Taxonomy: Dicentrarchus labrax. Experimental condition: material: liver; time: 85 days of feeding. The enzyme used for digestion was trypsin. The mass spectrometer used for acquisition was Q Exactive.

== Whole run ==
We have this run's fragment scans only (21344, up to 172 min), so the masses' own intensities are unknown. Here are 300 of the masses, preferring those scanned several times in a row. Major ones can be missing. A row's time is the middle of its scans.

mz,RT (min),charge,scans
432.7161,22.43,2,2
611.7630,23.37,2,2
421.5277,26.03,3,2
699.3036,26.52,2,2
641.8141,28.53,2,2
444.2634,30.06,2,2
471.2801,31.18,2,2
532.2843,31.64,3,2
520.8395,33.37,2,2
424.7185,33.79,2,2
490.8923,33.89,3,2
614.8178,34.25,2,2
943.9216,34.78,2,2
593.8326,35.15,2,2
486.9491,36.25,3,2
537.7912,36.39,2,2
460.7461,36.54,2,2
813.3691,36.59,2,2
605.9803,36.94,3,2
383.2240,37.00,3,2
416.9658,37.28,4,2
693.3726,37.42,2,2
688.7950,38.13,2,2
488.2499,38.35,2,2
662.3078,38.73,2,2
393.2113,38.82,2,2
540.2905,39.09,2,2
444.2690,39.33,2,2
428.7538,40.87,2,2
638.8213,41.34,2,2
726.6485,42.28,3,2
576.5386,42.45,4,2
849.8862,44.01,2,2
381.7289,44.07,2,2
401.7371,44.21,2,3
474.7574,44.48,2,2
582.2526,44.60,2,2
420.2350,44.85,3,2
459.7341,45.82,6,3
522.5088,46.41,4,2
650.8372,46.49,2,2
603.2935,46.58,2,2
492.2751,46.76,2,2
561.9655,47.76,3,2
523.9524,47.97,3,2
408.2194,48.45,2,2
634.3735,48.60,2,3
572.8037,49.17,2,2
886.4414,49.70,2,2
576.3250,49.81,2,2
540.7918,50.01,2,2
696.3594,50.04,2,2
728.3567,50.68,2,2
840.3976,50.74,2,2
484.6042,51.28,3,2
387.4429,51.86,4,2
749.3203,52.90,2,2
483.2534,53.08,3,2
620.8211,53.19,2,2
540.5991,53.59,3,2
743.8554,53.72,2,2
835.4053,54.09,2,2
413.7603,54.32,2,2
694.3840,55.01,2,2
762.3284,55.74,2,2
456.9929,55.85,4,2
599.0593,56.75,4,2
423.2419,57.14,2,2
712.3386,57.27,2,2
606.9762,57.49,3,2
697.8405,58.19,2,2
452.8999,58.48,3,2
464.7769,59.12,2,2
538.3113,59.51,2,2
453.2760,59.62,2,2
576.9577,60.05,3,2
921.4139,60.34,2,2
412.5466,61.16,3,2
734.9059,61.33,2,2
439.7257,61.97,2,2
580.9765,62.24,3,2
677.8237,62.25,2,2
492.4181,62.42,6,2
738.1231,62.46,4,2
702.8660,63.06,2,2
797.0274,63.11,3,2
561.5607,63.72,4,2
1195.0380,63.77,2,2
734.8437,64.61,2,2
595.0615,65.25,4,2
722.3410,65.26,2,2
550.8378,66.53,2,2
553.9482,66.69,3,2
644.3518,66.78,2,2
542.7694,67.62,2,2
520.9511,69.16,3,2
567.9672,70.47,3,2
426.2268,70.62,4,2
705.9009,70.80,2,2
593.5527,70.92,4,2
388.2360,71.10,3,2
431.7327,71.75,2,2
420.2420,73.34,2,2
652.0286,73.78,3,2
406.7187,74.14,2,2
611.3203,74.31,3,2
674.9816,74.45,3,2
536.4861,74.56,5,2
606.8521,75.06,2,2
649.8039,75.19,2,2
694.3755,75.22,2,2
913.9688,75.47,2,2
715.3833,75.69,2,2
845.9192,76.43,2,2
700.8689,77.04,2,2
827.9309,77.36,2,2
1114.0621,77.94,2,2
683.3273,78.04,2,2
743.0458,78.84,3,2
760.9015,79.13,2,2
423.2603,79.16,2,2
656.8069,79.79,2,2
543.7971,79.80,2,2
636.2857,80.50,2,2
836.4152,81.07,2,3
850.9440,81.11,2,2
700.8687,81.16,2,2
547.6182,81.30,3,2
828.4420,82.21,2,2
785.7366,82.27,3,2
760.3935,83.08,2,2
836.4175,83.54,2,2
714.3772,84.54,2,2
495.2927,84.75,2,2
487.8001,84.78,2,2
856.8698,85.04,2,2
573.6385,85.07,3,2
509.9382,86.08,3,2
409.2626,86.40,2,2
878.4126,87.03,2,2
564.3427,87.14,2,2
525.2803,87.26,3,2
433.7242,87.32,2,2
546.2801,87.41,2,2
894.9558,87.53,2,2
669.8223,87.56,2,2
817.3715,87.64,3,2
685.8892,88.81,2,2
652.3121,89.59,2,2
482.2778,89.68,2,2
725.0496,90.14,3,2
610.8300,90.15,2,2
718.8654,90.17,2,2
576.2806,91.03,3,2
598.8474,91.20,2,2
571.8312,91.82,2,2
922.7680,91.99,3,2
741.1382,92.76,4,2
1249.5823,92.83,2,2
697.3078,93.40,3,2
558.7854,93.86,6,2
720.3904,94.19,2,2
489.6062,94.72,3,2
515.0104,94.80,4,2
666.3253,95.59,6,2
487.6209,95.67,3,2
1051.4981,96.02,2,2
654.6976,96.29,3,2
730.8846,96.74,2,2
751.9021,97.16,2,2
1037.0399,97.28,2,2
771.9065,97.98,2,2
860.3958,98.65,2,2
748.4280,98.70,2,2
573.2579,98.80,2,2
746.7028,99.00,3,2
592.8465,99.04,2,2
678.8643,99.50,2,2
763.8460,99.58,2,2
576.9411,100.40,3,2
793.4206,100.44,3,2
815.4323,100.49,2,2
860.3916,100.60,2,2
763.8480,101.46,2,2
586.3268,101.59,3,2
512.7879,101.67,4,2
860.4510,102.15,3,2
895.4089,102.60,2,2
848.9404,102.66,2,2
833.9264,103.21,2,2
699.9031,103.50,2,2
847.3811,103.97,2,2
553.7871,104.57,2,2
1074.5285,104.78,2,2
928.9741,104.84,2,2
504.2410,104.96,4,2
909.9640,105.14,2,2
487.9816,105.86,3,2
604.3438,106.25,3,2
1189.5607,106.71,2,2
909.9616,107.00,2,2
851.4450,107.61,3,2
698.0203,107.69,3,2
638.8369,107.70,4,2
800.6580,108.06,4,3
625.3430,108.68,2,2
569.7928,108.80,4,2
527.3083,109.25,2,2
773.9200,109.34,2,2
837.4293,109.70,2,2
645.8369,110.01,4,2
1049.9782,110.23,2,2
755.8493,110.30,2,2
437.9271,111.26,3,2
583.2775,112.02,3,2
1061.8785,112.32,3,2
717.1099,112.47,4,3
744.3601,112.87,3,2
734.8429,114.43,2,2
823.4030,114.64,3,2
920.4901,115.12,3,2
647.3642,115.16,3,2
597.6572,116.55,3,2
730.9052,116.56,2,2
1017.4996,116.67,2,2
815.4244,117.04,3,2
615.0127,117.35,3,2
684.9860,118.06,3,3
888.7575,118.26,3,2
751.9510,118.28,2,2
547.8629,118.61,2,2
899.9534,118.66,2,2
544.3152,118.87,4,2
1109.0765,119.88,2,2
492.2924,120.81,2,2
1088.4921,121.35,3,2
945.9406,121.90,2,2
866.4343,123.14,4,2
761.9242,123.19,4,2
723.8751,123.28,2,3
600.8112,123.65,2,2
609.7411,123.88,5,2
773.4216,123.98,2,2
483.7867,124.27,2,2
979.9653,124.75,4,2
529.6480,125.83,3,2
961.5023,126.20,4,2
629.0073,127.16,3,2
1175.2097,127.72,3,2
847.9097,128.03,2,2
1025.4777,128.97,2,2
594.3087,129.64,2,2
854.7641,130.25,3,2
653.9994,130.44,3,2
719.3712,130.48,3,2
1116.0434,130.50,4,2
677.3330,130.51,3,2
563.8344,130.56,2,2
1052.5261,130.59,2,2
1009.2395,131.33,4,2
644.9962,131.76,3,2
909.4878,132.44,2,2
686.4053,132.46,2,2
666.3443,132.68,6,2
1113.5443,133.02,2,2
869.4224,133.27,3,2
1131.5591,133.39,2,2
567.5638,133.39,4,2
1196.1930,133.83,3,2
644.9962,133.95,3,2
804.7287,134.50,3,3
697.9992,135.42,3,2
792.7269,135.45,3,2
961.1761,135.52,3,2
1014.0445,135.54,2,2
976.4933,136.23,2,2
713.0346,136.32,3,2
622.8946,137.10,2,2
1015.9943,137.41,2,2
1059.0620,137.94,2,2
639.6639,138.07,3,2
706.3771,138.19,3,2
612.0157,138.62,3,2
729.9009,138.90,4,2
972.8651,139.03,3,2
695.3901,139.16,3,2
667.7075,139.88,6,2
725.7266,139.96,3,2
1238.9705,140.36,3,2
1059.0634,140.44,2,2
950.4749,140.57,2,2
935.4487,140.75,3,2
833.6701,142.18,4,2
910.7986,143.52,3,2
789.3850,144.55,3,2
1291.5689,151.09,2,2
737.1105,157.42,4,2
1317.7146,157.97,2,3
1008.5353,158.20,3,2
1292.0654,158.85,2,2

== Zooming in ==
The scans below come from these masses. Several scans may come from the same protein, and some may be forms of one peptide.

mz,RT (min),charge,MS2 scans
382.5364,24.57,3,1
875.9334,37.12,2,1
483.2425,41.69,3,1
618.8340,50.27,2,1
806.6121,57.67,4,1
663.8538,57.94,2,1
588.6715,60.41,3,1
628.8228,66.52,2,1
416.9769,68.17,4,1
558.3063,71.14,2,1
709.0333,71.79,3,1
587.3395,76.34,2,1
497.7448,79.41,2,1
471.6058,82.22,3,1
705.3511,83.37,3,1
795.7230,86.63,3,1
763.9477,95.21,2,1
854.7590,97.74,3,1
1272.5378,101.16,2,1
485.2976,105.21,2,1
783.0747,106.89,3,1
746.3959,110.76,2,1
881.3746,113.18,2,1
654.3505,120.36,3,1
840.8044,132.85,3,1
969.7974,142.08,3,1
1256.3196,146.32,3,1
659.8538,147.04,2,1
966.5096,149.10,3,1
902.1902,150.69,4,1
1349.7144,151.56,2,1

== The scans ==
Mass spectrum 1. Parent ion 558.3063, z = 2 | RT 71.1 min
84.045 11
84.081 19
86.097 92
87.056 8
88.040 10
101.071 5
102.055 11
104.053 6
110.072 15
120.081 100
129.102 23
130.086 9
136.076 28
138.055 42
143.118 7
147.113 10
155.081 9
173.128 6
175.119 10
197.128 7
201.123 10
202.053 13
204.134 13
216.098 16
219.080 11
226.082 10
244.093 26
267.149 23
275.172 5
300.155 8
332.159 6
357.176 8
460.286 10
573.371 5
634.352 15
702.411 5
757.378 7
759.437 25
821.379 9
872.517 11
Peptide: NEIGEIIATR [99%]
Source protein: SSD domain-containing protein (npc1l1, A0A8C4GG56)
Ion assignments: 175.119 y1 +R, 460.286 y4 +IAT, 573.371 y5 +I, 702.411 y6 +E, 759.437 y7 +G, 872.517 y8 +I, 244.093 b2 +NE, 357.176 b3 +I, 226.082 b2-H2O, 87.056 a1, 216.098 a2, 300.155 EIG internal, 84.045 immonium E-H2O, 86.097 immonium L/I, 102.055 immonium E

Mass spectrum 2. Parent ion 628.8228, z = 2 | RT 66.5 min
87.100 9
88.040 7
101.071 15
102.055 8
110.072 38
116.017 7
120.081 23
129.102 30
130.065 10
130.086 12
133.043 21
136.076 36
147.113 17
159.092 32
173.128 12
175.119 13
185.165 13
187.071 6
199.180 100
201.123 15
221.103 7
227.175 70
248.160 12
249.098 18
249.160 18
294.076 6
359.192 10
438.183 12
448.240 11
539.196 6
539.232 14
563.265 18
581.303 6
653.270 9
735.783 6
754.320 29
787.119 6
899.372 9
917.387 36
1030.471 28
Peptide: ILLYTNTC[Carbamidomethyl]MK [99%]
Source protein: Reticulon (rtn1a, A0A8P4KEY2)
Ion assignments: 147.113 y1 +K, 438.183 y3 +C[Carbamidomethyl]M, 539.232 y4 +T, 653.270 y5 +N, 754.320 y6 +T, 917.387 y7 +Y, 1030.471 y8 +L, 227.175 b2 +IL, 129.102 y1-H2O, 130.086 y1-NH3, 899.372 y7-H2O, 199.180 a2, 133.043 immonium C(cam), 136.076 immonium Y

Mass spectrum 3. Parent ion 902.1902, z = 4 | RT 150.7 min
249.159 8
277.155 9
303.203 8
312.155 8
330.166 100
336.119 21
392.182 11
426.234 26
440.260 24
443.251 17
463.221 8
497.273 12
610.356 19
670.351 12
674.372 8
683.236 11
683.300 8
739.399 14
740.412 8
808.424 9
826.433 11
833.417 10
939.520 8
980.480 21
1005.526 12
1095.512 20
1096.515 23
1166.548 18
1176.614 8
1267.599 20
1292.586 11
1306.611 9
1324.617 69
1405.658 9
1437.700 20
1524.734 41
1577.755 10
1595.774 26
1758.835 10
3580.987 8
Peptide: SELLPTVQALESMGYDLYASLGTADFYTEHGVK [99%]
Source protein: Multifunctional protein CAD (cad, A0A8C4HKD8)
Ion assignments: 303.203 y3 +GVK, 440.260 y4 +H, 670.351 y6 +TE, 833.417 y7 +Y, 980.480 y8 +F, 1095.512 y9 +D, 1166.548 y10 +A, 1267.599 y11 +T, 1324.617 y12 +G, 1437.700 y13 +L, 1524.734 y14 +S, 1595.774 y15 +A, 1758.835 y16 +Y, 330.166 b3 +SEL, 443.251 b4 +L, 740.412 b7 +PTV, 939.520 b9 +QA, 1306.611 y12-H2O, 1577.755 y15-H2O, 312.155 b3-H2O, 249.159 LY-CO internal, 277.155 LY internal, 336.119 GYD internal, 392.182 YDL internal, 426.234 PTVQ internal, 463.221 DLYA internal, 497.273 PTVQA internal, 610.356 PTVQAL internal, 1096.515 y9 13C

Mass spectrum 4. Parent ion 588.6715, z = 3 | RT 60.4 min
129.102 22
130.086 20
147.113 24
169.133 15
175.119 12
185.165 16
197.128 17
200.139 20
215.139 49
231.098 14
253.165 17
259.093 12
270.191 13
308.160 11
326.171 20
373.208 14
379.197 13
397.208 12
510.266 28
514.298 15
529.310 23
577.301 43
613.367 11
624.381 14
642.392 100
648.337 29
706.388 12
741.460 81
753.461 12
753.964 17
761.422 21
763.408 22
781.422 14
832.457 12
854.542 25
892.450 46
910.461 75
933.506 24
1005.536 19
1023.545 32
Peptide: EELRPVGELVLRPEK [99%]
Source protein: Cytochrome P450 4V2 (LOC127354052, A0A8C4INV9)
Ion assignments: 147.113 y1 +K, 373.208 y3 +PE, 529.310 y4 +R, 642.392 y5 +L, 741.460 y6 +V, 854.542 y7 +L, 753.461 y13^2, 259.093 b2 +EE, 781.422 b7, 910.461 b8 +E, 1023.545 b9 +L, 129.102 y1-H2O, 130.086 y1-NH3, 624.381 y5-H2O, 510.266 b4-H2O, 706.388 b6-H2O, 763.408 b7-H2O, 892.450 b8-H2O, 1005.536 b9-H2O, 231.098 a2, 169.133 PV-CO internal, 197.128 PV internal, 270.191 LR internal, 753.964 y13^2 13C
Probably co-isolated: EITALAPTTMK, charge 2, m/z 588.32; its peaks: 379.197 y3, 577.301 y5, 648.337 y6, 761.422 y7, 832.457 y8, 933.506 y9

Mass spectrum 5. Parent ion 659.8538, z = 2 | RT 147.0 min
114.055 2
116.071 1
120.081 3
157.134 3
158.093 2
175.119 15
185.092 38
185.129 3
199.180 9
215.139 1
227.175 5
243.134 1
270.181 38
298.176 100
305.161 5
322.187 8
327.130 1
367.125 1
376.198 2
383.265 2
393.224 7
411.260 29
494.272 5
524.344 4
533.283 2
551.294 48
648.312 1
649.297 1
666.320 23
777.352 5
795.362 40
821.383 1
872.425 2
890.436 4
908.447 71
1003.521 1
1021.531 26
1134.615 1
Peptide: [Acetyl]-AALILEDGTAFR [99%]
Source protein: Multifunctional protein CAD (cad, A0A8C4HKD8)
Ion assignments: 175.119 y1 +R, 322.187 y2 +F, 393.224 y3 +A, 494.272 y4 +T, 551.294 y5 +G, 666.320 y6 +D, 795.362 y7 +E, 908.447 y8 +L, 1021.531 y9 +I, 1134.615 y10 +L, 114.055 b1 +[Acetyl]-A, 185.092 b2 +A, 298.176 b3 +L, 411.260 b4 +I, 524.344 b5 +L, 158.093 y1-NH3, 305.161 y2-NH3, 376.198 y3-NH3, 533.283 y5-H2O, 648.312 y6-H2O, 649.297 y6-NH3, 777.352 y7-H2O, 890.436 y8-H2O, 1003.521 y9-H2O, 270.181 a3, 383.265 a4, 157.134 AL-CO internal, 185.129 AL internal, 199.180 LI-CO internal, 215.139 LE-CO internal, 227.175 LI internal, 243.134 LE internal, 120.081 immonium F

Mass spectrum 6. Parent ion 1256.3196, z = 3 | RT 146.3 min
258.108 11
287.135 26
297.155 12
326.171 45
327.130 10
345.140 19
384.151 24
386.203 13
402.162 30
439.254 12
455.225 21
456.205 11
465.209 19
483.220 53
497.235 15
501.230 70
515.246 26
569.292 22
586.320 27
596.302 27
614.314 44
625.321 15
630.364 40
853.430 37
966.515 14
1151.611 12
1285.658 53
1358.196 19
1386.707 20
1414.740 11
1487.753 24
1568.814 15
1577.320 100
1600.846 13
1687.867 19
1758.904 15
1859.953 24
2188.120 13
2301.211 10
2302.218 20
Peptide: VGSAADIPLDIGELDISQLTASLTTPSGREEPC[Carbamidomethyl]LLK [90%]
Source protein: Calponin-homology (CH) domain-containing protein (A0A8C4I1L6)
Ion assignments: 630.364 y5, 1285.658 y11, 1386.707 y12 +T, 1487.753 y13 +T, 1600.846 y14 +L, 1687.867 y15 +S, 1758.904 y16 +A, 1859.953 y17 +T, 2188.120 y20 +SQL, 2301.211 y21 +I, 1358.196 y25^2, 1414.740 y26^2 +I, 1577.320 y29^2 +PLD, 386.203 b5, 501.230 b6 +D, 614.314 b7 +I, 1568.814 y29-NH3^2, 297.155 b4-H2O, 483.220 b6-H2O, 596.302 b7-H2O, 586.320 a7, 258.108 AAD internal, 287.135 GSAA internal, 326.171 DIP internal, 345.140 SAAD internal, 439.254 DIPL internal, 625.321 PLDIGE internal, 2302.218 y21 13C

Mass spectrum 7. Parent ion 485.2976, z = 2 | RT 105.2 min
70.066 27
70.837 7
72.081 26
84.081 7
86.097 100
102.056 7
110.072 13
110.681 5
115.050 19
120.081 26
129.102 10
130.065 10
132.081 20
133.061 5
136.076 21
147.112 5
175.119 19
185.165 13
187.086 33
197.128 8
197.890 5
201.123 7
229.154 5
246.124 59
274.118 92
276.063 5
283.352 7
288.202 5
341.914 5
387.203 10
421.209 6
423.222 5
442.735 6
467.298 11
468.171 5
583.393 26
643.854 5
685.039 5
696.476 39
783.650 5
Peptide: SWLVPVIR [95%]
Source protein: Ribosomal RNA processing 12 homolog (rrp12, A0A8C4E5T7)
Ion assignments: 175.119 y1 +R, 288.202 y2 +I, 583.393 y5 +VPV, 696.476 y6 +L, 274.118 b2 +SW, 387.203 b3 +L, 467.298 y4-NH3, 246.124 a2, 197.128 VP internal, 70.066 immonium P, 72.081 immonium V, 86.097 immonium L/I

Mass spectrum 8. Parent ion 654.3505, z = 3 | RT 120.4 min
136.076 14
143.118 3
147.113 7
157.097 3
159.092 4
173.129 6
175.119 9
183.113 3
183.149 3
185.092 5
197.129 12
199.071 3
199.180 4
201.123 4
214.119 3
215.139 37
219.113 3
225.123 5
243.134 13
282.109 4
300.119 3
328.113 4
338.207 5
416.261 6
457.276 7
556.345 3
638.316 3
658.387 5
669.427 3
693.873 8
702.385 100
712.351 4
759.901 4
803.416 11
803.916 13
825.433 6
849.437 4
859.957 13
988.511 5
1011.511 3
Peptide: ELLSDPSYRELLEQLR [90%]
Source protein: Stress-induced-phosphoprotein 1 (stip1, A0A8C4I188)
Ion assignments: 175.119 y1 +R, 416.261 y3 +QL, 658.387 y5 +LE, 702.385 y11^2, 759.901 y12^2 +D, 803.416 y13^2 +S, 859.957 y14^2 +L, 243.134 b2 +EL, 693.873 y11-NH3^2, 225.123 b2-H2O, 338.207 b3-H2O, 215.139 a2, 157.097 PS-CO internal, 173.129 LS-CO internal, 183.113 LS-H2O internal, 185.092 PS internal, 201.123 LS internal, 282.109 SDP-H2O internal, 300.119 SDP internal, 136.076 immonium Y, 803.916 y13^2 13C

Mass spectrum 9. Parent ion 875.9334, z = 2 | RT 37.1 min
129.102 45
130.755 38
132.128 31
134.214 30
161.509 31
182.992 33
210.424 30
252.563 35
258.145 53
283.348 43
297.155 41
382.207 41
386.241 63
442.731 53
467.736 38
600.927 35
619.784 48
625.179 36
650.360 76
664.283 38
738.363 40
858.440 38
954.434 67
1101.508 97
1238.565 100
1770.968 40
Peptide: LGGSVVHFSESTSSTQK [90%]
Source protein: Multifunctional protein CAD (cad, A0A8C4HKD8)
Ion assignments: 738.363 y7, 954.434 y9 +SE, 1101.508 y10 +F, 1238.565 y11 +H, 619.784 y11^2, 650.360 b7, 442.731 b9^2 +FS, 129.102 y1-H2O, 258.145 y2-NH3, 297.155 b4-H2O

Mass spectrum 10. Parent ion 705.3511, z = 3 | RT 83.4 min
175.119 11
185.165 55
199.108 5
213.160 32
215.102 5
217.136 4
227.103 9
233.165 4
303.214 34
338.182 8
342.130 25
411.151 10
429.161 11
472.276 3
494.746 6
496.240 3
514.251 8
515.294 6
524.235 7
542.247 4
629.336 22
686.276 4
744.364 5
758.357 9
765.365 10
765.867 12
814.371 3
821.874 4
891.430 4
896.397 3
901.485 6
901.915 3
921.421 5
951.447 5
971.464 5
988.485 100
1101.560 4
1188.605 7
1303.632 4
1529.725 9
Peptide: LVVDGTPEDSIPFDNPDKR [99%]
Source protein: Multifunctional protein CAD (cad, A0A8C4HKD8)
Ion assignments: 175.119 y1 +R, 303.214 y2 +K, 515.294 y4 +PD, 629.336 y5 +N, 744.364 y6 +D, 891.430 y7 +F, 988.485 y8 +P, 494.746 y8^2, 1101.560 y9 +I, 1188.605 y10 +S, 1303.632 y11 +D, 1529.725 y13 +PE, 765.365 y13^2, 901.915 y16^2 +DGT, 951.447 y17^2 +V, 213.160 b2 +LV, 971.464 y8-NH3, 185.165 a2, 199.108 TP internal, 215.102 VD internal, 227.103 PE internal, 342.130 PED internal, 429.161 PEDS internal, 542.247 PEDSI internal, 686.276 PFDNPD internal, 765.867 y13^2 13C

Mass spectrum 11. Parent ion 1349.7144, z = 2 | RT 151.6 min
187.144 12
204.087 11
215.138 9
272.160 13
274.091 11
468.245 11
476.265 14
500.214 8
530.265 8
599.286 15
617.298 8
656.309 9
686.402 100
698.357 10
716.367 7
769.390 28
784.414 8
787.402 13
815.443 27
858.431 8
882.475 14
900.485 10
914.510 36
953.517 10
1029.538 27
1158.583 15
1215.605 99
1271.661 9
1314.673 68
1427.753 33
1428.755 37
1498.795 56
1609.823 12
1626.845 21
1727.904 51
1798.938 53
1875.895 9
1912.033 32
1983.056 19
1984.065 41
Peptide: TLGVDMVALATQAIVGEDVEPLGLMR [99%]
Source protein: Multifunctional protein CAD (cad, A0A8C4HKD8)
Ion assignments: 476.265 y4, 686.402 y6 +PL, 815.443 y7 +E, 914.510 y8 +V, 1029.538 y9 +D, 1158.583 y10 +E, 1215.605 y11 +G, 1314.673 y12 +V, 1427.753 y13 +I, 1498.795 y14 +A, 1626.845 y15 +Q, 1727.904 y16 +T, 1798.938 y17 +A, 1912.033 y18 +L, 1983.056 y19 +A, 215.138 b2 +TL, 272.160 b3 +G, 617.298 b6 +VDM, 716.367 b7 +V, 787.402 b8 +A, 900.485 b9 +L, 1271.661 b13, 1609.823 y15-NH3, 468.245 b5-H2O, 599.286 b6-H2O, 698.357 b7-H2O, 769.390 b8-H2O, 882.475 b9-H2O, 953.517 b10-H2O, 187.144 a2, 1428.755 y13 13C, 1984.065 y19 13C

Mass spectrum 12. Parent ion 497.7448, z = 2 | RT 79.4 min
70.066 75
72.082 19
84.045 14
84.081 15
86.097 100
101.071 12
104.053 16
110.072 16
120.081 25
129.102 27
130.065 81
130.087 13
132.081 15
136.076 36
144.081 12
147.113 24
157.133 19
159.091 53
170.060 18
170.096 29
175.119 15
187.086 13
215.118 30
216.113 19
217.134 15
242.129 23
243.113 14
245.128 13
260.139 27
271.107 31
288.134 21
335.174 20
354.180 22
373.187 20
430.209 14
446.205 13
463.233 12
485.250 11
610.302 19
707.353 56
Peptide: WTPFQGMK [99%]
Source protein: Multifunctional protein CAD (cad, A0A8C4HKD8)
Ion assignments: 147.113 y1 +K, 335.174 y3 +GM, 463.233 y4 +Q, 610.302 y5 +F, 707.353 y6 +P, 354.180 y6^2, 288.134 b2 +WT, 129.102 y1-H2O, 130.087 y1-NH3, 446.205 y4-NH3, 260.139 a2, 373.187 PFQ internal, 430.209 PFQG internal, 70.066 immonium P, 84.045 immonium Q-NH3, 84.081 immonium K-NH3, 101.071 immonium Q, 104.053 immonium M, 120.081 immonium F, 159.091 immonium W

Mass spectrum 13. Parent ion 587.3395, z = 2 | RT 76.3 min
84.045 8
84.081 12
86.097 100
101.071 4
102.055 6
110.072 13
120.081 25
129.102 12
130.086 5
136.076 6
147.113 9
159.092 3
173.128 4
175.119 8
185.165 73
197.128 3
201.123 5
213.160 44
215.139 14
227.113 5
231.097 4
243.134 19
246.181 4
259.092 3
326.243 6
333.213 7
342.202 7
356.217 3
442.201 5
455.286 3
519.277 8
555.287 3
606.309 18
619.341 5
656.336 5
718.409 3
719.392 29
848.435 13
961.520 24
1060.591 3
Peptide: LVLELSGESVK [99%]
Source protein: NADH dehydrogenase [ubiquinone] iron-sulfur protein 2, mitochondrial (ndufs2, A0A8C4IM07)
Ion assignments: 147.113 y1 +K, 246.181 y2 +V, 333.213 y3 +S, 519.277 y5 +GE, 606.309 y6 +S, 719.392 y7 +L, 848.435 y8 +E, 961.520 y9 +L, 1060.591 y10 +V, 213.160 b2 +LV, 326.243 b3 +L, 455.286 b4 +E, 129.102 y1-H2O, 130.086 y1-NH3, 185.165 a2, 173.128 LS-CO internal, 201.123 LS internal, 215.139 LE-CO internal, 243.134 LE internal, 342.202 VLE internal, 356.217 LEL internal, 84.045 immonium E-H2O, 84.081 immonium K-NH3, 86.097 immonium L/I, 102.055 immonium E

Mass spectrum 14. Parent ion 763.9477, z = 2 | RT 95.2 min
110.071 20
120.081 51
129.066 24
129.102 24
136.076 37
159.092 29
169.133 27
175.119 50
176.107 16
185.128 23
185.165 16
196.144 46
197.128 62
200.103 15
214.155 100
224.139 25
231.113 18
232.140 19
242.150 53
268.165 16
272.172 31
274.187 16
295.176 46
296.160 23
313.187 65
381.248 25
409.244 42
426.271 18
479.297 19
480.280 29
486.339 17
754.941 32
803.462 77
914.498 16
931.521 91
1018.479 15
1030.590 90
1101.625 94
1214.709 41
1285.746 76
Peptide: QIALAVQSTELVVR [99%]
Source protein: Multifunctional protein CAD (cad, A0A8C4HKD8)
Ion assignments: 175.119 y1 +R, 274.187 y2 +V, 486.339 y4 +LV, 803.462 y7 +STE, 931.521 y8 +Q, 1030.590 y9 +V, 1101.625 y10 +A, 1214.709 y11 +L, 1285.746 y12 +A, 242.150 b2 +QI, 313.187 b3 +A, 426.271 b4 +L, 914.498 y8-NH3, 224.139 b2-H2O, 295.176 b3-H2O, 296.160 b3-NH3, 409.244 b4-NH3, 479.297 b5-H2O, 480.280 b5-NH3, 214.155 a2, 754.941 prec-H2O^2, 185.128 IA internal

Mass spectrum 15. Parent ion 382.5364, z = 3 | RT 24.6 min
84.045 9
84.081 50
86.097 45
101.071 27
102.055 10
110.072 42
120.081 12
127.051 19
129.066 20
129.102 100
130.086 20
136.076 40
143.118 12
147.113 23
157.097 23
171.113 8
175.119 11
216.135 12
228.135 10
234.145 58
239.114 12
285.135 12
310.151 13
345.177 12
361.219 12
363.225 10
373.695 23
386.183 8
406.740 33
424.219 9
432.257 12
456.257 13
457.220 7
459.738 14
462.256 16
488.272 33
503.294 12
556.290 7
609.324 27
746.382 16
Peptide: AGVATHFVESK [99%]
Source protein: 3-hydroxyisobutyryl-CoA hydrolase (A0A8P4GEC5)
Ion assignments: 147.113 y1 +K, 234.145 y2 +S, 462.256 y4 +VE, 609.324 y5 +F, 746.382 y6 +H, 373.695 y6^2, 424.219 y7^2 +T, 459.738 y8^2 +A, 129.066 b2 +AG, 228.135 b3 +V, 129.102 y1-H2O, 130.086 y1-NH3, 216.135 y2-H2O, 345.177 y3-H2O, 101.071 a2, 143.118 VA-CO internal, 157.097 GV internal, 171.113 VA internal, 239.114 TH internal, 285.135 HF internal, 310.151 ATH internal, 386.183 THF internal, 457.220 ATHF internal, 84.045 immonium E-H2O, 84.081 immonium K-NH3, 102.055 immonium E, 110.072 immonium H, 120.081 immonium F

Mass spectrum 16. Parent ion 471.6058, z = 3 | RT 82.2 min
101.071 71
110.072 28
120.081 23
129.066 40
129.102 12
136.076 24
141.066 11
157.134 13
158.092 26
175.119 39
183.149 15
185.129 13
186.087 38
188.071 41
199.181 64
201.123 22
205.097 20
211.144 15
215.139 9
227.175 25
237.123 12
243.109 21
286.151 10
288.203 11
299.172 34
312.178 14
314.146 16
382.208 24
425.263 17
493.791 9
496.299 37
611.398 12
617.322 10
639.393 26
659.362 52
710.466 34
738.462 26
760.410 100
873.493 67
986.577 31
Peptide: GANAIIITYALHR [99%]
Source protein: Cytochrome P450 4V2 (LOC127354052, A0A8C4INV9)
Ion assignments: 175.119 y1 +R, 312.178 y2 +H, 425.263 y3 +L, 496.299 y4 +A, 659.362 y5 +Y, 760.410 y6 +T, 873.493 y7 +I, 986.577 y8 +I, 493.791 y8^2, 129.066 b2 +GA, 243.109 b3 +N, 314.146 b4 +A, 158.092 y1-NH3, 101.071 a2, 286.151 a4, 157.134 AI-CO internal, 185.129 AI internal, 186.087 AN internal, 199.181 II-CO internal, 215.139 IT internal, 227.175 II internal, 299.172 NAI internal, 110.072 immonium H, 136.076 immonium Y

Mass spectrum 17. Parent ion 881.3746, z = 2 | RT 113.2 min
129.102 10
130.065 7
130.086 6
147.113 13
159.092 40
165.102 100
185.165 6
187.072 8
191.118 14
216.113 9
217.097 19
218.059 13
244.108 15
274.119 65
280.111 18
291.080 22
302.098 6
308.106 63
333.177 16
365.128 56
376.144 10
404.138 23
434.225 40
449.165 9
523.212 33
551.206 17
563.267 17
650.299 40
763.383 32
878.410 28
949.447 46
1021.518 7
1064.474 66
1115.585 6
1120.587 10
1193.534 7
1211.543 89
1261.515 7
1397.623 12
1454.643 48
Peptide: none found

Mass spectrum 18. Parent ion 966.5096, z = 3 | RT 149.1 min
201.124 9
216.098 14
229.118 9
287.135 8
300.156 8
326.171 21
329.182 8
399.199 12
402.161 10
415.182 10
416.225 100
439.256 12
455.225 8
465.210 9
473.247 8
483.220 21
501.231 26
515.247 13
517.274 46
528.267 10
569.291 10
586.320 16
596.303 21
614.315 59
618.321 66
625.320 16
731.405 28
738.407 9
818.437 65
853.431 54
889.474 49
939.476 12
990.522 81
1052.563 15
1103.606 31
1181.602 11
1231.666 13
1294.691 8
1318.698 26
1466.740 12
Compared with scan 6, this peptide measures about 869.43 Da lighter. The peaks in common include that scan's b6 and b7. Moved by the same mass: that scan's y11 to 416.225 (y4 here), y12 to 517.274 (y5 here), y13 to 618.321 (y6 here), y14 to 731.405 (y7 here), y15 to 818.437 (y8 here).
Peptide: VGSAADIPLDIGELDISQLTASLTTPSGR [99%]
Source protein: Calponin-homology (CH) domain-containing protein (A0A8C4I1L6)
Ion assignments: 416.225 y4, 517.274 y5 +T, 618.321 y6 +T, 731.405 y7 +L, 818.437 y8 +S, 889.474 y9 +A, 990.522 y10 +T, 1103.606 y11 +L, 1231.666 y12 +Q, 1318.698 y13 +S, 501.231 b6, 614.315 b7 +I, 939.476 b10 +PLD, 1052.563 b11 +I, 1466.740 b15, 399.199 y4-NH3, 483.220 b6-H2O, 596.303 b7-H2O, 586.320 a7, 201.124 IS internal, 216.098 SQ internal, 229.118 DI internal, 287.135 GSAA internal, 300.156 ADI internal, 326.171 DIP internal, 329.182 ISQ internal, 415.182 DIGE internal, 439.256 DIPL internal, 625.320 PLDIGE internal

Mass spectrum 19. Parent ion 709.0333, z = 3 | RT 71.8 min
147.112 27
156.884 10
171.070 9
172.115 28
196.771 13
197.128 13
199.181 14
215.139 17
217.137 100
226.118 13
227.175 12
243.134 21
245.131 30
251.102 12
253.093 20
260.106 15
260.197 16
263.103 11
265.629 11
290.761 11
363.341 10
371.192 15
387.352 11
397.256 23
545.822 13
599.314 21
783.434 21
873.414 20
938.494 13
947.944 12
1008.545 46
Peptide: MILEQMQKDPQALSDHLK [90%]
Source protein: Stress-induced-phosphoprotein 1 (stip1, A0A8C4I188)
Ion assignments: 147.112 y1 +K, 260.197 y2 +L, 397.256 y3 +H, 599.314 y5 +SD, 783.434 y7 +AL, 1008.545 y9 +PQ, 245.131 b2 +MI, 217.137 a2, 199.181 IL-CO internal, 215.139 LE-CO internal, 226.118 PQ internal, 227.175 IL internal, 243.134 LE internal, 253.093 DH internal, 260.106 QM internal, 371.192 LEQ internal

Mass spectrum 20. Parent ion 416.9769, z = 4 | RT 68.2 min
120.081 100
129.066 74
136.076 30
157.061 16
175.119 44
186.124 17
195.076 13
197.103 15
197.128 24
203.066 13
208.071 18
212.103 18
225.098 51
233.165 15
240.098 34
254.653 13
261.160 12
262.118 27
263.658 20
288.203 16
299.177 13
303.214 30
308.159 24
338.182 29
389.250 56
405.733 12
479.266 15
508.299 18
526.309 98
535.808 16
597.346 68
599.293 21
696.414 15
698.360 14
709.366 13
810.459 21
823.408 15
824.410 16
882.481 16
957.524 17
Peptide: EQISHLFNVAHTLR [99%]
Source protein: Multifunctional protein CAD (cad, A0A8C4HKD8)
Ion assignments: 175.119 y1 +R, 288.203 y2 +L, 389.250 y3 +T, 526.309 y4 +H, 263.658 y4^2, 597.346 y5 +A, 299.177 y5^2, 696.414 y6 +V, 810.459 y7 +N, 405.733 y7^2, 957.524 y8 +F, 479.266 y8^2, 535.808 y9^2 +L, 186.124 y3-H2O^2, 508.299 y4-H2O, 254.653 y4-H2O^2, 240.098 b2-H2O, 197.103 SH-CO internal, 225.098 SH internal, 233.165 LF-CO internal, 261.160 LF internal, 262.118 FN internal, 338.182 ISH internal, 120.081 immonium F

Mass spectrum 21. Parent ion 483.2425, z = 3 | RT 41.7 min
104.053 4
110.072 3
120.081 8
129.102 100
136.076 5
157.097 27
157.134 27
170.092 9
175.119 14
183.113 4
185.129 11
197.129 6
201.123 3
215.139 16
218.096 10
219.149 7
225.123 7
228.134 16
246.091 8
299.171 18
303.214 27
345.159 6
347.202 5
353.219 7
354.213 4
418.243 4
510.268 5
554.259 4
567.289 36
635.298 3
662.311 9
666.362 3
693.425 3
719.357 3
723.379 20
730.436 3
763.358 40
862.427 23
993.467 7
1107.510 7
Peptide: GVAINMVTEDDKR [90%]
Source protein: RNA helicase (LOC127349463, A0A8C4EDY4)
Ion assignments: 175.119 y1 +R, 303.214 y2 +K, 418.243 y3 +D, 662.311 y5 +ED, 763.358 y6 +T, 862.427 y7 +V, 993.467 y8 +M, 1107.510 y9 +N, 554.259 y9^2, 157.097 b2 +GV, 228.134 b3 +A, 129.102 a2, 157.134 AI-CO internal, 183.113 VT-H2O internal, 185.129 AI internal, 201.123 VT internal, 218.096 NM-CO internal, 246.091 NM internal, 299.171 AIN internal, 345.159 NMV internal, 104.053 immonium M

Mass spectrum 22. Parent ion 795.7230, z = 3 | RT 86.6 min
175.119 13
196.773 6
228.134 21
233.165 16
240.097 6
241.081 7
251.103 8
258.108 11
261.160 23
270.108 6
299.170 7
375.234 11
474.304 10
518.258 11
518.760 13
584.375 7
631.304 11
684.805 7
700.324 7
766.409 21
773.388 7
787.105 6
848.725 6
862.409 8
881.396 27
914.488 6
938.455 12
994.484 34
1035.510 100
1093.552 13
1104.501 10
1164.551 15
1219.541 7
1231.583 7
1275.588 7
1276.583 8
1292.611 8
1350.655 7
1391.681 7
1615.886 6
Peptide: KDGSSGVSYIVQEPGDYEVSIR [99%]
Source protein: Calponin-homology (CH) domain-containing protein (A0A8C4I1L6)
Ion assignments: 175.119 y1 +R, 375.234 y3 +SI, 474.304 y4 +V, 766.409 y6 +YE, 938.455 y8 +GD, 1035.510 y9 +P, 518.258 y9^2, 1164.551 y10 +E, 1292.611 y11 +Q, 1391.681 y12 +V, 631.304 b7, 881.396 b9 +SY, 994.484 b10 +I, 1093.552 b11 +V, 1350.655 b13 +QE, 1275.588 y11-NH3, 258.108 b6-NH3^2, 700.324 b8-H2O, 228.134 VQ internal, 251.103 SY internal, 270.108 PGD internal, 518.760 y9^2 13C, 1276.583 y11-NH3 13C

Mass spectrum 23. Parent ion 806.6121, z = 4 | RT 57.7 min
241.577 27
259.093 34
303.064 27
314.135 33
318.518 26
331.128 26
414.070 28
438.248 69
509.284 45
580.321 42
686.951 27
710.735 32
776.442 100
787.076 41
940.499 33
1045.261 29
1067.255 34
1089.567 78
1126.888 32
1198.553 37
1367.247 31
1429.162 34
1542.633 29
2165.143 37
Peptide: AEVTEEIEDSKEEEEEEEPDTPVAAPGHK [60%]; alternatively anything else [40%]
Source protein: non-specific serine/threonine protein kinase (slka, A0A8C4HRX0), if the peptide is right
Ion assignments: 438.248 y4, 509.284 y5 +A, 580.321 y6 +A, 776.442 y8 +PV, 1089.567 y11 +PDT, 314.135 PDT internal

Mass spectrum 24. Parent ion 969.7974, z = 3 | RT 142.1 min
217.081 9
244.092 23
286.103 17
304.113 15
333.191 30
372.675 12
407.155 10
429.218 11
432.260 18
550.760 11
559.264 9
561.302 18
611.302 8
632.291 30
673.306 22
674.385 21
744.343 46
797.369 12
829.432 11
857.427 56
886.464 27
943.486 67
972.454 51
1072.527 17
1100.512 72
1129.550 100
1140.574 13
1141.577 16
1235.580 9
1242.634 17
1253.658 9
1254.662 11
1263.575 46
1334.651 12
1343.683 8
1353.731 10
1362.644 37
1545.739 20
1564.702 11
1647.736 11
Peptide: RAEMANAIDQYVSDTIGEGPDLEVWK [99%]
Source protein: Bifunctional purine biosynthesis protein ATIC (atic, A0A8C4HZM3)
Ion assignments: 333.191 y2 +WK, 432.260 y3 +V, 561.302 y4 +E, 674.385 y5 +L, 886.464 y7 +PD, 943.486 y8 +G, 1072.527 y9 +E, 1129.550 y10 +G, 1242.634 y11 +I, 1343.683 y12 +T, 1545.739 y14 +SD, 559.264 b5, 673.306 b6 +N, 744.343 b7 +A, 372.675 b7^2, 857.427 b8 +I, 429.218 b8^2, 972.454 b9 +D, 1100.512 b10 +Q, 550.760 b10^2, 1263.575 b11 +Y, 632.291 b11^2, 1362.644 b12 +V, 1564.702 b14 +SD, 1647.736 b15-H2O, 829.432 a8, 1235.580 a11, 1334.651 a12, 217.081 DT internal, 244.092 DQ internal, 286.103 SDT-H2O internal, 304.113 SDT internal, 407.155 DQY internal

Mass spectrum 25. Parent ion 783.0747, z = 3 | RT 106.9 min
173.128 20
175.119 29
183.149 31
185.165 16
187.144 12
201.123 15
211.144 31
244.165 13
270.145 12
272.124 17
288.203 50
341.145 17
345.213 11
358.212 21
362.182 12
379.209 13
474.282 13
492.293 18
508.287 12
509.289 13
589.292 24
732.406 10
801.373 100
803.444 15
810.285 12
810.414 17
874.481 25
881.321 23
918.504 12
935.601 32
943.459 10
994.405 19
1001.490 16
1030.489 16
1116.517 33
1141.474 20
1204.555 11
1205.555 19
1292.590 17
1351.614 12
Peptide: QHIIPLESVTIDTVPDEGDLR [99%]
Source protein: Pleckstrin homology domain-containing family F member 2 (plekhf2, A0A8P4KK20)
Ion assignments: 175.119 y1 +R, 288.203 y2 +L, 589.292 y5 +EGD, 801.373 y7 +PD, 1001.490 y9 +TV, 1116.517 y10 +D, 379.209 b3 +QHI, 492.293 b4 +I, 918.504 b8, 509.289 b9^2 +V, 362.182 b3-NH3, 474.282 b4-H2O, 173.128 VT-CO internal, 183.149 IP-CO internal, 201.123 VT internal, 211.144 IP internal

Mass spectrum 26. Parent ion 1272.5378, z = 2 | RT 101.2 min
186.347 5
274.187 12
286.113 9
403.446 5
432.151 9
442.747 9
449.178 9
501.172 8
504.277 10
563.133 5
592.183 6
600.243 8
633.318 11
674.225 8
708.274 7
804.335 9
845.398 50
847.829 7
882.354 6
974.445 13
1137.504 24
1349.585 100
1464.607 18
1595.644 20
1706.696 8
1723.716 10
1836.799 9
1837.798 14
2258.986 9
Peptide: NGNYC[Carbamidomethyl]VLQMDPDYEPDETEVR [99%]
Source protein: Bifunctional purine biosynthesis protein ATIC (atic, A0A8C4HZM3)
Ion assignments: 274.187 y2 +VR, 504.277 y4 +TE, 633.318 y5 +E, 845.398 y7 +PD, 974.445 y8 +E, 1137.504 y9 +Y, 1349.585 y11 +PD, 1464.607 y12 +D, 1595.644 y13 +M, 1723.716 y14 +Q, 1836.799 y15 +L, 2258.986 y18 +YC[Carbamidomethyl]V, 286.113 b3 +NGN, 449.178 b4 +Y, 708.274 b6 +C[Carbamidomethyl]V, 1706.696 y14-NH3, 432.151 b4-NH3, 592.183 b5-NH3, 804.335 b7-NH3, 1837.798 y15 13C

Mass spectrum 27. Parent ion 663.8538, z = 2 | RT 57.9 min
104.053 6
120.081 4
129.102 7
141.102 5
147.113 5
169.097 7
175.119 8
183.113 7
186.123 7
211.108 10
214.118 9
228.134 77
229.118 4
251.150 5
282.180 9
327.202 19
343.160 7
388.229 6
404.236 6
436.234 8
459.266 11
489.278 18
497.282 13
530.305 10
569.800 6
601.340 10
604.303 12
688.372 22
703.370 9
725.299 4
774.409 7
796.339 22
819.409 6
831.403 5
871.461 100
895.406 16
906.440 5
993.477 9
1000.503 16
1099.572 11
Peptide: LNVEPAVDASGVR [99%]
Source protein: Calponin-homology (CH) domain-containing protein (A0A8C4I1L6)
Ion assignments: 175.119 y1 +R, 489.278 y5, 604.303 y6 +D, 703.370 y7 +V, 774.409 y8 +A, 871.461 y9 +P, 436.234 y9^2, 1000.503 y10 +E, 1099.572 y11 +V, 228.134 b2 +LN, 327.202 b3 +V, 211.108 b2-NH3, 141.102 PA-CO internal, 169.097 PA internal, 186.123 NV-CO internal, 214.118 NV internal, 229.118 VE internal, 343.160 NVE internal

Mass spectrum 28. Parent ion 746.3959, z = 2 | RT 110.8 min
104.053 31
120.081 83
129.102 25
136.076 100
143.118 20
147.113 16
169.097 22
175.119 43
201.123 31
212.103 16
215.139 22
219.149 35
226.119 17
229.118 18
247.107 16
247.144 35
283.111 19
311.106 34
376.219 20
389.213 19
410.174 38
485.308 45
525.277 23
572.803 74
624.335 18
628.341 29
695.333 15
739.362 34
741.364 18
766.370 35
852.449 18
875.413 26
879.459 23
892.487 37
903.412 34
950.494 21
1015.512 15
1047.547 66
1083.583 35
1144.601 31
Peptide: VFTPPAIAYELDR [99%]
Source protein: Rho guanine nucleotide exchange factor (GEF) 1 (arhgef1, A0A8C4DE80)
Ion assignments: 175.119 y1 +R, 695.333 y5, 766.370 y6 +A, 879.459 y7 +I, 950.494 y8 +A, 1047.547 y9 +P, 1144.601 y10 +P, 572.803 y10^2, 247.144 b2 +VF, 219.149 a2, 169.097 PA internal, 201.123 LD-CO internal, 229.118 LD internal, 120.081 immonium F, 136.076 immonium Y

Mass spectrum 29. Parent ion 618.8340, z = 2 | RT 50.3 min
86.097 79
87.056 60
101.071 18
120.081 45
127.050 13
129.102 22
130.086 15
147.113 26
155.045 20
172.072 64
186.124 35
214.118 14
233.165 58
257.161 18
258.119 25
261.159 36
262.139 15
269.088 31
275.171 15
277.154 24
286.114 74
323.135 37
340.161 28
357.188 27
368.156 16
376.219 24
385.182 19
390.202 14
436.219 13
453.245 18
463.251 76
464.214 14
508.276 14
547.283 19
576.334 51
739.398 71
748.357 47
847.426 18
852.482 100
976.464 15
Peptide: GNNVLYISTQK [99%]
Source protein: U6 snRNA-associated Sm-like protein LSm6 (lsm6, A0A8P4KCC9)
Ion assignments: 147.113 y1 +K, 275.171 y2 +Q, 376.219 y3 +T, 463.251 y4 +S, 576.334 y5 +I, 739.398 y6 +Y, 852.482 y7 +L, 172.072 b2 +GN, 286.114 b3 +N, 385.182 b4 +V, 129.102 y1-H2O, 130.086 y1-NH3, 257.161 y2-H2O, 155.045 b2-NH3, 269.088 b3-NH3, 368.156 b4-NH3, 258.119 a3, 357.188 a4, 186.124 NV-CO internal, 214.118 NV internal, 277.154 LY internal, 86.097 immonium L/I, 87.056 immonium N, 101.071 immonium Q

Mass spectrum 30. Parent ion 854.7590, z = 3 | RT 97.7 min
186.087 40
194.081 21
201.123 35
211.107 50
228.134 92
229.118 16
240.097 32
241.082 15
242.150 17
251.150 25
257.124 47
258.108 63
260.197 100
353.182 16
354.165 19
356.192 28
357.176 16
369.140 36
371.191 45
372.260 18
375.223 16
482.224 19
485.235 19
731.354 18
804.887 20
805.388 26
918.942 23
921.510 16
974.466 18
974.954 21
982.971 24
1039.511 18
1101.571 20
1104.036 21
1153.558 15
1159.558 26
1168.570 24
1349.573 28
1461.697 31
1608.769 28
Peptide: VQQELQEVFGTSDRPVNMEDLK [90%]
Source protein: Cytochrome P450 4V2 (LOC127354052, A0A8C4INV9)
Ion assignments: 260.197 y2 +LK, 375.223 y3 +D, 731.354 y13^2, 1608.769 y14 +F, 804.887 y14^2, 918.942 y16^2 +EV, 982.971 y17^2 +Q, 1039.511 y18^2 +L, 1104.036 y19^2 +E, 228.134 b2 +VQ, 356.192 b3 +Q, 485.235 b4 +E, 974.466 y17-NH3^2, 1159.558 y20-NH3^2, 211.107 b2-NH3, 201.123 EV-CO internal, 229.118 EV internal, 240.097 QE-H2O internal, 242.150 LQ internal, 257.124 QQ internal, 258.108 QE internal, 353.182 QEL-H2O internal, 357.176 QEV internal, 371.191 QEL internal, 805.388 y14^2 13C

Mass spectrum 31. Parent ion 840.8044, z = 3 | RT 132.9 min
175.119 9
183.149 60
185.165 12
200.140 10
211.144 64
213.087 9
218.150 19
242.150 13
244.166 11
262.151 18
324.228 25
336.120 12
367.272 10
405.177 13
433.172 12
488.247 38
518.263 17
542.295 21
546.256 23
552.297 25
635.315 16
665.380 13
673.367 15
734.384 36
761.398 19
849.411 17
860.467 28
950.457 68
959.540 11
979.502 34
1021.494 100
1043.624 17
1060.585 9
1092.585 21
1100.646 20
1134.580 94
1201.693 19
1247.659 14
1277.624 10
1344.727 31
Peptide: MIVHAIGQELQVTGPFNLQLIAK [90%]
Source protein: Multifunctional protein CAD (cad, A0A8C4HKD8)
Ion assignments: 218.150 y2 +AK, 1043.624 y9, 1100.646 y10 +G, 1201.693 y11 +T, 552.297 b5, 665.380 b6 +I, 979.502 b9 +GQE, 1092.585 b10 +L, 200.140 y2-H2O

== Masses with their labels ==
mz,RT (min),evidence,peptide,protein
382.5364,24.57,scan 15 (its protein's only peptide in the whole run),AGVATHFVESK,3-hydroxyisobutyryl-CoA hydrolase (A0A8P4GEC5) (rests on one peptide)
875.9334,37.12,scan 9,LGGSVVHFSESTSSTQK,cad
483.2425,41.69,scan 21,GVAINMVTEDDKR,RNA helicase (A0A8C4EDY4)
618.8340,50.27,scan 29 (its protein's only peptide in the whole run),GNNVLYISTQK,lsm6 (rests on one peptide)
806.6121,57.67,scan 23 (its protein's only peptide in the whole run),AEVTEEIEDSKEEEEEEEPDTPVAAPGHK (uncertain),"slka, if the peptide is right (rests on one peptide)"
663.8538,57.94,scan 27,LNVEPAVDASGVR,Calponin-homology (CH) domain-containing protein (A0A8C4I1L6)
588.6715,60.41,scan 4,EELRPVGELVLRPEK,Cytochrome P450 4V2 (A0A8C4INV9)
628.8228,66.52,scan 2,ILLYTNTC[Carbamidomethyl]MK,rtn1a
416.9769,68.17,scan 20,EQISHLFNVAHTLR,cad
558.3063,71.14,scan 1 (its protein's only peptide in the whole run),NEIGEIIATR,npc1l1 (rests on one peptide)
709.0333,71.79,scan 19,MILEQMQKDPQALSDHLK,stip1
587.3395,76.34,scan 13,LVLELSGESVK,ndufs2
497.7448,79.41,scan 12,WTPFQGMK,cad
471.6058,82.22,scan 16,GANAIIITYALHR,Cytochrome P450 4V2 (A0A8C4INV9)
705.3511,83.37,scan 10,LVVDGTPEDSIPFDNPDKR,cad
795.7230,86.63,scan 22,KDGSSGVSYIVQEPGDYEVSIR,Calponin-homology (CH) domain-containing protein (A0A8C4I1L6)
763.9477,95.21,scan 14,QIALAVQSTELVVR,cad
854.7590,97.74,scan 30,VQQELQEVFGTSDRPVNMEDLK,Cytochrome P450 4V2 (A0A8C4INV9)
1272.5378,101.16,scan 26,NGNYC[Carbamidomethyl]VLQMDPDYEPDETEVR,atic
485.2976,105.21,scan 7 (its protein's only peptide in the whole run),SWLVPVIR,rrp12 (rests on one peptide)
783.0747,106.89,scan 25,QHIIPLESVTIDTVPDEGDLR,plekhf2
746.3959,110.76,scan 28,VFTPPAIAYELDR,arhgef1
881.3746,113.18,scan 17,no label,-
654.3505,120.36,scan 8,ELLSDPSYRELLEQLR,stip1
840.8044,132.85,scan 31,MIVHAIGQELQVTGPFNLQLIAK,cad
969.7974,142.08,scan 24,RAEMANAIDQYVSDTIGEGPDLEVWK,atic
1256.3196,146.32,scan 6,VGSAADIPLDIGELDISQLTASLTTPSGREEPC[Carbamidomethyl]LLK,Calponin-homology (CH) domain-containing protein (A0A8C4I1L6)
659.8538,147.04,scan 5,[Acetyl]-AALILEDGTAFR,cad
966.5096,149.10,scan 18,VGSAADIPLDIGELDISQLTASLTTPSGR,Calponin-homology (CH) domain-containing protein (A0A8C4I1L6)
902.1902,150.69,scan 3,SELLPTVQALESMGYDLYASLGTADFYTEHGVK,cad
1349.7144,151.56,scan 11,TLGVDMVALATQAIVGEDVEPLGLMR,cad

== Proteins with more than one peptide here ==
- Scans 3, 5, 9, 10, 11, 12, 14, 20 and 31: 9 peptides of Multifunctional protein CAD (cad, A0A8C4HKD8). These scans cover residues 11-22, 147-165, 885-898, 1194-1216, 1239-1264, 1336-1368, 1783-1790, 1951-1964 and 2003-2019 of its 2240 residues.
- Scans 4, 16 and 30: 3 peptides of Cytochrome P450 4V2 (LOC127354052, A0A8C4INV9). These scans cover residues 350-371, 411-423 and 492-506 of its 522 residues.
- Scans 6, 18, 22 and 27: 4 peptides of Calponin-homology (CH) domain-containing protein (A0A8C4I1L6). These scans cover residues 1156-1168, 1840-1875 and 2197-2218 of its 2552 residues.
- Scans 8 and 19: 2 peptides of Stress-induced-phosphoprotein 1 (stip1, A0A8C4I188). These scans cover residues 169-184 and 529-546 of its 566 residues.
- Scans 24 and 26: 2 peptides of Bifunctional purine biosynthesis protein ATIC (atic, A0A8C4HZM3). These scans cover residues 363-383 and 487-512 of its 595 residues.